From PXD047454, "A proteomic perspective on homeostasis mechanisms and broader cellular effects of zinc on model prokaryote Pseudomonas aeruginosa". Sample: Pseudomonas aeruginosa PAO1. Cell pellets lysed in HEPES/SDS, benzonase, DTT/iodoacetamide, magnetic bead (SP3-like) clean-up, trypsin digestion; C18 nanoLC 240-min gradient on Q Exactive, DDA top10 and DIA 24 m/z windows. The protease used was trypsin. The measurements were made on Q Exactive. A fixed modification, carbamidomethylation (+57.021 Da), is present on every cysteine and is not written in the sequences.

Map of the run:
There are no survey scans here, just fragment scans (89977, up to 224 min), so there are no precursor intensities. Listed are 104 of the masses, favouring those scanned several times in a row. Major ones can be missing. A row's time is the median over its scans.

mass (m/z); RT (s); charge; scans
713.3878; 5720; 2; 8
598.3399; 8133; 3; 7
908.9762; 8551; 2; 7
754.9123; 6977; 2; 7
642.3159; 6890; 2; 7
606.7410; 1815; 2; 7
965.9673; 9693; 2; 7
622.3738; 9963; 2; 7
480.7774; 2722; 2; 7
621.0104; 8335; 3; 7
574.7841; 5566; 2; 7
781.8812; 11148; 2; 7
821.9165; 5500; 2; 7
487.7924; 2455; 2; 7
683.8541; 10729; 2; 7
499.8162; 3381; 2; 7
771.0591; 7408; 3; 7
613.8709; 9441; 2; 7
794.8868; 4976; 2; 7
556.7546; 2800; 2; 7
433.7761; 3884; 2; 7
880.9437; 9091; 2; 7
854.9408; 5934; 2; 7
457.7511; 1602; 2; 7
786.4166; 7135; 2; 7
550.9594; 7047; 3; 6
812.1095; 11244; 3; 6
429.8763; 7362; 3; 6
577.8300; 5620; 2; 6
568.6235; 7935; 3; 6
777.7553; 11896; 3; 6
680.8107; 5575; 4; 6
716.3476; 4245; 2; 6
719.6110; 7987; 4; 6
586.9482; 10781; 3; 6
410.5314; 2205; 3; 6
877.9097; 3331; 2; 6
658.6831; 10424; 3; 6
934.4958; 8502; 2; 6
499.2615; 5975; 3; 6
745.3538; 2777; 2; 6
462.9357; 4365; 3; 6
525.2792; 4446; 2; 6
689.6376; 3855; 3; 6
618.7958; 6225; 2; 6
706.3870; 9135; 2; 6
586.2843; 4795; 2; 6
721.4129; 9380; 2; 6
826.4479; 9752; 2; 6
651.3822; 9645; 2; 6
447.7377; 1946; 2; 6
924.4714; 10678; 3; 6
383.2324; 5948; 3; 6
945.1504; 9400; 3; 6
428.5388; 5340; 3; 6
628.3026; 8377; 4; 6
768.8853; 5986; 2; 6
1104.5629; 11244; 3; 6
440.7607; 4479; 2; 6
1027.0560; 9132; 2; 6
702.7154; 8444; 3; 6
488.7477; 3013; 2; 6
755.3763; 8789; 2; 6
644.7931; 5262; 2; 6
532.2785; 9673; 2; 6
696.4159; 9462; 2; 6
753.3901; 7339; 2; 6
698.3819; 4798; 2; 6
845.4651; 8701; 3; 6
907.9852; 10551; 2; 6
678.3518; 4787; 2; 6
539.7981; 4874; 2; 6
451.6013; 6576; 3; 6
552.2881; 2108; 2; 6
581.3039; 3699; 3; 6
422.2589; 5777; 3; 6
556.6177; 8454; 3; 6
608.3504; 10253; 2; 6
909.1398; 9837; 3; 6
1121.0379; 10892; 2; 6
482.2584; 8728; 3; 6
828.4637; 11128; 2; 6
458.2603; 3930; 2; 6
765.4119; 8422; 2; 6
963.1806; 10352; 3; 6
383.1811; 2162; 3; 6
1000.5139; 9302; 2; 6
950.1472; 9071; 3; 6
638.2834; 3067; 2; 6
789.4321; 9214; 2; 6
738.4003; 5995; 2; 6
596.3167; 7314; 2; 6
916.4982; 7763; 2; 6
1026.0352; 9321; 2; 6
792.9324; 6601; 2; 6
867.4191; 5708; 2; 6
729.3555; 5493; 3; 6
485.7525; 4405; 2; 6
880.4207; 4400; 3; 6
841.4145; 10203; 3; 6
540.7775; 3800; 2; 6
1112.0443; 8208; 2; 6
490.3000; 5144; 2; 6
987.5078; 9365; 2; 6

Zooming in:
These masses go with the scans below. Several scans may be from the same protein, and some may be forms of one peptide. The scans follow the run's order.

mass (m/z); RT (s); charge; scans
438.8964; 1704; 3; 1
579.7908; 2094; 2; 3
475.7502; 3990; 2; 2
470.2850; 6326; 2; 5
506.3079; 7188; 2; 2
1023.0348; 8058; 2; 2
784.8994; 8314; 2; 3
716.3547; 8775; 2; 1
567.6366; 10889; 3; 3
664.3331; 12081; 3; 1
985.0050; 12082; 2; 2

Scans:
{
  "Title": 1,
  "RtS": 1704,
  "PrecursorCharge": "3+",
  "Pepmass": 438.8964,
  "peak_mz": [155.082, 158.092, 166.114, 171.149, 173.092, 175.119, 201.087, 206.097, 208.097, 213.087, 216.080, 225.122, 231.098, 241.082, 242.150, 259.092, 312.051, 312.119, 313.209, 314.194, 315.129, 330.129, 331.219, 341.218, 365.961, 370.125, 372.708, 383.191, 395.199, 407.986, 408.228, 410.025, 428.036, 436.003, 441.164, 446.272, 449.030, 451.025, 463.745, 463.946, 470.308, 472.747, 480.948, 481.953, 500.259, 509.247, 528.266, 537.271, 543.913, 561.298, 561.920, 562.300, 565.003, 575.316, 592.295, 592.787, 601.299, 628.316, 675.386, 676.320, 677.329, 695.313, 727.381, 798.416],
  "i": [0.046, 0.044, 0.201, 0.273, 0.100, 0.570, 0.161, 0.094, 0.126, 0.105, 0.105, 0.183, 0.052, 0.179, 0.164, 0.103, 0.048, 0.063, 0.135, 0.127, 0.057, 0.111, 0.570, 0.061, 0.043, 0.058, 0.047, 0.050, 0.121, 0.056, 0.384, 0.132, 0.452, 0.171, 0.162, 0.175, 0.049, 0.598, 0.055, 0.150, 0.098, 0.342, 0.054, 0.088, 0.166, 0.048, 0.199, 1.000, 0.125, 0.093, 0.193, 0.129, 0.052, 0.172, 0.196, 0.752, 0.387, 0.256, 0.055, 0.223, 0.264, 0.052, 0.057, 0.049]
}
Suggested sequence: LQEEAVQADRR
Confidence in the match: 99%
From: Probable chromosome-partitioning protein ParB (spoOJ, Q9HT12)
Identified fragments: 537.271 -> y9²⁺ | 592.787 -> y10-NH3²⁺ | 331.219 -> y2 | 175.119 -> y1 | 601.299 -> y10²⁺ | 408.228 -> y7²⁺ | 472.747 -> y8²⁺ | 628.316 -> y5-NH3 | 166.114 -> y2²⁺ | 528.266 -> y9-H2O²⁺ | 592.295 -> y10-H2O²⁺ | 225.122 -> b2-NH3 | 241.082 -> EE-H2O internal | 500.259 -> y4-NH3 | 242.150 -> b2 | 201.087 -> EA internal | 313.209 -> y2-H2O | 314.194 -> y2-NH3 | 330.129 -> EEA internal | 259.092 -> EE internal | 173.092 -> EA-CO internal | 312.119 -> EEA-H2O internal | 727.381 -> y6-NH3 | 315.129 -> QAD internal | 463.745 -> y8-H2O²⁺ | 231.098 -> EE-CO internal | 798.416 -> y7-NH3 | 372.708 -> y6²⁺ | 158.092 -> y1-NH3

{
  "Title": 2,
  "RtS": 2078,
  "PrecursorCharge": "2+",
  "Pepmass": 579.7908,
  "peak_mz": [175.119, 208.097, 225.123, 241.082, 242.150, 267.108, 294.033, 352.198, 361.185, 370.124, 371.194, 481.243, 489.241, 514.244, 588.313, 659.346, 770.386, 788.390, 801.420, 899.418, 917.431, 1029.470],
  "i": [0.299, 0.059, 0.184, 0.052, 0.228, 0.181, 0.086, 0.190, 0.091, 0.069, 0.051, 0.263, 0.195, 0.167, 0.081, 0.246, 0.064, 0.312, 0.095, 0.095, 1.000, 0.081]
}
Suggested sequence: LQEEAVQADR
Confidence in the match: 99%
From: Probable chromosome-partitioning protein ParB (spoOJ, Q9HT12)
Identified fragments: 917.431 -> y8 | 788.390 -> y7 | 175.119 -> y1 | 659.346 -> y6 | 242.150 -> b2 | 489.241 -> y4 | 225.123 -> b2-NH3 | 514.244 -> y9-H2O²⁺ | 899.418 -> y8-H2O | 361.185 -> y3 | 588.313 -> y5 | 770.386 -> y7-H2O | 371.194 -> b3

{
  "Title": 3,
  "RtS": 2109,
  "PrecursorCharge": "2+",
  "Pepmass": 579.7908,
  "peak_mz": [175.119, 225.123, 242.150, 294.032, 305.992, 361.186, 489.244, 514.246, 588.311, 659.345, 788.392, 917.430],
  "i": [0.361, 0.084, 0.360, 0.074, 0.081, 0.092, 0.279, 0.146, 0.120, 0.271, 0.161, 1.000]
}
The same precursor as scan 2. Shared peaks include that scan's b2, y1, y3, y4, y5, y6, y7 and y8.
Suggested sequence: LQEEAVQADR
Confidence in the match: 99%
From: Probable chromosome-partitioning protein ParB (spoOJ, Q9HT12)
Identified fragments: 917.430 -> y8 | 175.119 -> y1 | 242.150 -> b2 | 489.244 -> y4 | 659.345 -> y6 | 788.392 -> y7 | 514.246 -> y9-H2O²⁺ | 588.311 -> y5 | 361.186 -> y3 | 225.123 -> b2-NH3

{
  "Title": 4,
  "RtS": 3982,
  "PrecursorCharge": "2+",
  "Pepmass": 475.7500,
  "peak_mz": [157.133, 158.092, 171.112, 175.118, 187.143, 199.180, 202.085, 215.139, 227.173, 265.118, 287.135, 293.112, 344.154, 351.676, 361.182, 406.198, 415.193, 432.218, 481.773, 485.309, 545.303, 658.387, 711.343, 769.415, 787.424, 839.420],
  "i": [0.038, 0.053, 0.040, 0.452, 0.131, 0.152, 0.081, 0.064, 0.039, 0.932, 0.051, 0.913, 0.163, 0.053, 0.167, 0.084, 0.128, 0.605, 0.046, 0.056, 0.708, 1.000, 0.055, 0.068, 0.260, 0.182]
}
Suggested sequence: YEIIAGER
Confidence in the match: 99%
From: Probable chromosome-partitioning protein ParB (spoOJ, Q9HT12)
Identified fragments: 658.387 -> y6 | 265.118 -> a2 | 293.112 -> b2 | 545.303 -> y5 | 432.218 -> y4 | 175.118 -> y1 | 787.424 -> y7 | 361.182 -> y3 | 344.154 -> y3-NH3 | 199.180 -> II-CO internal | 415.193 -> y4-NH3 | 406.198 -> b3 | 769.415 -> y7-H2O | 158.092 -> y1-NH3 | 287.135 -> y2-NH3 | 227.173 -> II internal

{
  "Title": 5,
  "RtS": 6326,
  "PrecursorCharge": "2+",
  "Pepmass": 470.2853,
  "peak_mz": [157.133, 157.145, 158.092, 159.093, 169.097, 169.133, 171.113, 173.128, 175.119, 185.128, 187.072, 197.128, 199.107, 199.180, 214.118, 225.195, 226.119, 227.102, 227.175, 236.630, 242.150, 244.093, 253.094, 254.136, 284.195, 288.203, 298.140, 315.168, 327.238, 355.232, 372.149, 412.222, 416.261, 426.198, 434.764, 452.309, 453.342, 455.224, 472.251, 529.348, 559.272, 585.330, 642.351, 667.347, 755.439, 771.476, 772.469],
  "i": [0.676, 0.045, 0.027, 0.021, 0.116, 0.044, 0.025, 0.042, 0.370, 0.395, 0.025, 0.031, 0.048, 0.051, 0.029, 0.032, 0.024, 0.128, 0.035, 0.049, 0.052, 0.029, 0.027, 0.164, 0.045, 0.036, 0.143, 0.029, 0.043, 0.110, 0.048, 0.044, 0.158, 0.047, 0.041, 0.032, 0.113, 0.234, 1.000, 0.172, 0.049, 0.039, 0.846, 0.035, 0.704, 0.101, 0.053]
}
Suggested sequence: ALLGLPAER
Confidence in the match: 99%
From: Probable chromosome-partitioning protein ParB (spoOJ, Q9HT12)
Identified fragments: 472.251 -> y4 | 642.351 -> y6 | 755.439 -> y7 | 157.133 -> a2 | 185.128 -> b2 | 175.119 -> y1 | 455.224 -> y4-NH3 | 355.232 -> b4 | 199.180 -> LL-CO internal | 236.630 -> y4²⁺ | 284.195 -> LLG internal | 327.238 -> a4 | 434.764 -> y8²⁺ | 585.330 -> y5 | 227.175 -> LL internal | 158.092 -> y1-NH3 | 171.113 -> LG internal
Another precursor seems to contribute: APELIALGR, charge 2, m/z 470.28; its peaks: 169.097 -> b2 | 298.140 -> b3 | 416.261 -> y4 | 529.348 -> y5 | 771.476 -> y7

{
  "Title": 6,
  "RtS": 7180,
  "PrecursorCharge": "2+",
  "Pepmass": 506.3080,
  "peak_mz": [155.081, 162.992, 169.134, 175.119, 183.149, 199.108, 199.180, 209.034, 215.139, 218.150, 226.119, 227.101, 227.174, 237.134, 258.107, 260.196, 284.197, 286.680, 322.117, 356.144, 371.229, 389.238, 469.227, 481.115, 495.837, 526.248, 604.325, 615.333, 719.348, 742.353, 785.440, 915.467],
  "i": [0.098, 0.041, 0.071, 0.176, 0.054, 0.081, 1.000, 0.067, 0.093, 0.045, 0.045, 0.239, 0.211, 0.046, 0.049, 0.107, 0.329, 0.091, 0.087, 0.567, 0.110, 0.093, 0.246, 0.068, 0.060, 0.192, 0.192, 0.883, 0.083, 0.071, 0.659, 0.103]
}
Suggested sequence: LIGLPEEIK
Confidence in the match: 99%
From: Probable chromosome-partitioning protein ParB (spoOJ, Q9HT12)
Identified fragments: 199.180 -> a2 | 615.333 -> y5 | 785.440 -> y7 | 356.144 -> PEE internal | 284.197 -> b3 | 469.227 -> LPEE internal | 227.101 -> PE internal | 227.174 -> b2 | 371.229 -> y3-H2O | 260.196 -> y2 | 389.238 -> y3 | 199.108 -> PE-CO internal

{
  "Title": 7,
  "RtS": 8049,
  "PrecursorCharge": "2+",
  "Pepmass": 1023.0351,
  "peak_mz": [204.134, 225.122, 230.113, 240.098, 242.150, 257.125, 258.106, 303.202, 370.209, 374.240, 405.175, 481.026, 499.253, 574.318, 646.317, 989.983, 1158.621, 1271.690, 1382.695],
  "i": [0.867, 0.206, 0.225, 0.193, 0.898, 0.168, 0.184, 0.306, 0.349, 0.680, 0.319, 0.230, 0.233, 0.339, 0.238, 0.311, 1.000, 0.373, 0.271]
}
Suggested sequence: LQQEFQLTQQQVAEAVGK
Confidence in the match: 99%
From: Probable chromosome-partitioning protein ParB (spoOJ, Q9HT12)
Identified fragments: 1158.621 -> y11 | 242.150 -> b2 | 204.134 -> y2 | 374.240 -> y4 | 1271.690 -> y12 | 370.209 -> b3 | 574.318 -> y6 | 405.175 -> QEF internal | 303.202 -> y3 | 646.317 -> b5 | 499.253 -> b4 | 230.113 -> TQ internal | 225.122 -> b2-NH3 | 240.098 -> QE-H2O internal | 258.106 -> QE internal | 257.125 -> QQ internal

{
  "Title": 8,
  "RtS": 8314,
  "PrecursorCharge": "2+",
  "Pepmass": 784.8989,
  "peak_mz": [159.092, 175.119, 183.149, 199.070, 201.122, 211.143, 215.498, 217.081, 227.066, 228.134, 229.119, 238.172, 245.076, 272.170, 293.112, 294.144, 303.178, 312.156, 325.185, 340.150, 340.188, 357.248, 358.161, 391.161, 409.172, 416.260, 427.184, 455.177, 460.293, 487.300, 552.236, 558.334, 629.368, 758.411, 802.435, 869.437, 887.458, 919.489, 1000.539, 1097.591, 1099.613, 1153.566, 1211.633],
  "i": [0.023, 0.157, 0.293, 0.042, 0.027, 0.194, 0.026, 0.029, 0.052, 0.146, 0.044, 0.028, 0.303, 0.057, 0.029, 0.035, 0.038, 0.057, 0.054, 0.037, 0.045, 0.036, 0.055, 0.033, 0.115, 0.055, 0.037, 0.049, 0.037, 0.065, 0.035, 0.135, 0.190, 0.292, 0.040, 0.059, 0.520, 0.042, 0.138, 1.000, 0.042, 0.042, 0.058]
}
Suggested sequence: EDLNPIEEAAALQR
Confidence in the match: 99%
From: Probable chromosome-partitioning protein ParB (spoOJ, Q9HT12)
Identified fragments: 1097.591 -> y10 | 887.458 -> y8 | 245.076 -> b2 | 183.149 -> PI-CO internal | 758.411 -> y7 | 211.143 -> PI internal | 629.368 -> y6 | 175.119 -> y1 | 228.134 -> LN internal | 1000.539 -> y9 | 558.334 -> y5 | 487.300 -> y4 | 869.437 -> y8-H2O | 1211.633 -> y11 | 358.161 -> b3 | 416.260 -> y3 | 325.185 -> LNP internal | 227.066 -> b2-H2O | 455.177 -> b4-NH3 | 340.188 -> PIE internal | 229.119 -> DL internal | 303.178 -> y2 | 340.150 -> b3-H2O | 552.236 -> b5-NH3 | 217.081 -> a2 | 201.122 -> DL-CO internal

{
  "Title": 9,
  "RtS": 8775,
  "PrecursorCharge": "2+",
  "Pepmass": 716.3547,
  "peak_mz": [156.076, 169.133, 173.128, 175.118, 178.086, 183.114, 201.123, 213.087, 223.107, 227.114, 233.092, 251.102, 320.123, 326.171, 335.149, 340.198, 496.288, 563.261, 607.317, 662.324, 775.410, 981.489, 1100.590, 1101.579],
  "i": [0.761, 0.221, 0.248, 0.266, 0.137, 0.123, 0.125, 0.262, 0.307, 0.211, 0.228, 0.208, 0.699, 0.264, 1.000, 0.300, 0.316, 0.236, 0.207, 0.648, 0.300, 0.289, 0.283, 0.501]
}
Suggested sequence: YSSLDELQGVLAH
Confidence in the match: 90%
From: Probable chromosome-partitioning protein ParB (spoOJ, Q9HT12)
Identified fragments: 156.076 -> y1 | 320.123 -> b3-H2O | 496.288 -> y5 | 223.107 -> a2 | 340.198 -> y3 | 981.489 -> y9 | 173.128 -> SL-CO internal | 233.092 -> b2-H2O | 227.114 -> y2 | 251.102 -> b2 | 607.317 -> y6-NH3 | 201.123 -> SL internal | 183.114 -> SL-H2O internal

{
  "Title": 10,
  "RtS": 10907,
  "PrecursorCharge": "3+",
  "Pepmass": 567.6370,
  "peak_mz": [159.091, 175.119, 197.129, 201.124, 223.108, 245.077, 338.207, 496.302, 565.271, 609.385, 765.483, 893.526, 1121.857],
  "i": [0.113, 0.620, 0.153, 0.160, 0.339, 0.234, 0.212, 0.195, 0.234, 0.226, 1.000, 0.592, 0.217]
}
Against scan 9, the neutral mass is about 269.19 Da heavier. Moved by the same mass: that scan's y2 to 496.302 (y4 here), y3 to 609.385 (y5 here), y5 to 765.483 (y7 here).
Suggested sequence: YSSLDELQGVLAHIR
Confidence in the match: 90%
From: Probable chromosome-partitioning protein ParB (spoOJ, Q9HT12)
Identified fragments: 765.483 -> y7 | 175.119 -> y1 | 893.526 -> y8 | 223.108 -> a2 | 245.077 -> DE internal | 609.385 -> y5 | 496.302 -> y4 | 201.124 -> SL internal

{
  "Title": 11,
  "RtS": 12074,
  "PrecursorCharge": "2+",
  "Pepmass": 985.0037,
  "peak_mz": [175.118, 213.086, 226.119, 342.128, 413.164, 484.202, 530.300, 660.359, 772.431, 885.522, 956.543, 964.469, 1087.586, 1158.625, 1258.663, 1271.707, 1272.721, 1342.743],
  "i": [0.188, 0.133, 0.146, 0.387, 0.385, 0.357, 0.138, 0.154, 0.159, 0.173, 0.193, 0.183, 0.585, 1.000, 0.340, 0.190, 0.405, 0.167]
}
Suggested sequence: DVPDEAAIAMALIENIQR
Confidence in the match: 99%
From: Probable chromosome-partitioning protein ParB (spoOJ, Q9HT12)
Identified fragments: 1158.625 -> y10 | 1087.586 -> y9 | 342.128 -> PDE internal | 413.164 -> PDEA internal | 484.202 -> PDEAA internal | 956.543 -> y8 | 1271.707 -> y11 | 175.118 -> y1 | 1342.743 -> y12 | 772.431 -> y6 | 530.300 -> y4 | 213.086 -> PD internal

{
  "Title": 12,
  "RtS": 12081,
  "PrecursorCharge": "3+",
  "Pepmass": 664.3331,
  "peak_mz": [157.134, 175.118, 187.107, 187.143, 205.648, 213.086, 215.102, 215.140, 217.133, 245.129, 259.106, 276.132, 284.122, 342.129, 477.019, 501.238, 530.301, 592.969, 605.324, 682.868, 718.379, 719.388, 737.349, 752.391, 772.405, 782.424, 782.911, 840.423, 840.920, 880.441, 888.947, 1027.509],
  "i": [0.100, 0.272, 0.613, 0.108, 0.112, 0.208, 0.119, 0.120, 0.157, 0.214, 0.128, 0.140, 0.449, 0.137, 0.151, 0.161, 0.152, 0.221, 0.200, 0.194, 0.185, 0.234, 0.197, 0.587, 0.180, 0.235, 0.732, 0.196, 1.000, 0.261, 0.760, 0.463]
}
Suggested sequence: DVPDEAAIAMALIENIQR, carrying a sodium ion in place of a proton (+21.982 Da) at an undetermined site
Confidence in the match: 40%
From: Probable chromosome-partitioning protein ParB (spoOJ, Q9HT12), if the peptide is right
Identified fragments: 888.947 -> y16²⁺ | 782.911 -> y14²⁺ | 187.107 -> a2 | 175.118 -> y1 | 880.441 -> y16-NH3²⁺ | 592.969 -> y16³⁺ | 840.423 -> y15²⁺ | 682.868 -> y12²⁺ | 718.379 -> y13²⁺ | 530.301 -> y4 | 342.129 -> PDE internal | 215.102 -> b2

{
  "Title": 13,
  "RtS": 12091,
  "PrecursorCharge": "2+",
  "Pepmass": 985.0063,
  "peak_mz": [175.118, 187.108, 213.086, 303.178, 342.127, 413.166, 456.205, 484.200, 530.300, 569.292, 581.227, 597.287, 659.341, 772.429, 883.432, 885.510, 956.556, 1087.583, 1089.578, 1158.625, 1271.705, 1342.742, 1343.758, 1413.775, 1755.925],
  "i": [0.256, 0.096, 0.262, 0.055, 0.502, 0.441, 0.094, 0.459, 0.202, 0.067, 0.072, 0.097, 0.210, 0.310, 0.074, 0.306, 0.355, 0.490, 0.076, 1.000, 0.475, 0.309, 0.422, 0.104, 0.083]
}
Same precursor as scan 11 and at about the same time. Recurring here: that scan's y1, y4, y6, y8, y9, y10, y11 and y12.
Suggested sequence: DVPDEAAIAMALIENIQR
Confidence in the match: 99%
From: Probable chromosome-partitioning protein ParB (spoOJ, Q9HT12)
Identified fragments: 1158.625 -> y10 | 342.127 -> PDE internal | 1087.583 -> y9 | 1271.705 -> y11 | 484.200 -> PDEAA internal | 413.166 -> PDEA internal | 956.556 -> y8 | 772.429 -> y6 | 1342.742 -> y12 | 885.510 -> y7 | 213.086 -> PD internal | 175.118 -> y1 | 659.341 -> y5 | 530.300 -> y4 | 1413.775 -> y13 | 597.287 -> PDEAAI internal | 187.108 -> a2 | 303.178 -> y2

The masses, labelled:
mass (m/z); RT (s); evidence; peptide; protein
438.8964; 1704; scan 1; LQEEAVQADRR; spoOJ
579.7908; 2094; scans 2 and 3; LQEEAVQADR; spoOJ
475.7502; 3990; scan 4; YEIIAGER; spoOJ
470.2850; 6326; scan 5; ALLGLPAER; spoOJ
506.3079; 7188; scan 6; LIGLPEEIK; spoOJ
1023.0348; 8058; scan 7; LQQEFQLTQQQVAEAVGK; spoOJ
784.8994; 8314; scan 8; EDLNPIEEAAALQR; spoOJ
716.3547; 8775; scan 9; YSSLDELQGVLAH; spoOJ
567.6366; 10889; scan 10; YSSLDELQGVLAHIR; spoOJ
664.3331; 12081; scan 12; DVPDEAAIAMALIENIQR + a sodium ion in place of a proton (+21.982 Da) (site open) (only a guess); spoOJ, if the peptide is right
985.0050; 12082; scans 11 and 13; DVPDEAAIAMALIENIQR; spoOJ

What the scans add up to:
- Scans 1, 2, 3, 4, 5, 6, 7, 8, 9, 10, 11 and 13: 10 peptides of Probable chromosome-partitioning protein ParB (spoOJ, Q9HT12). These scans cover residues 24-34, 86-93, 112-161, 172-180, 195-203 and 276-290 of its 290 residues. Scan 12 may belong here too.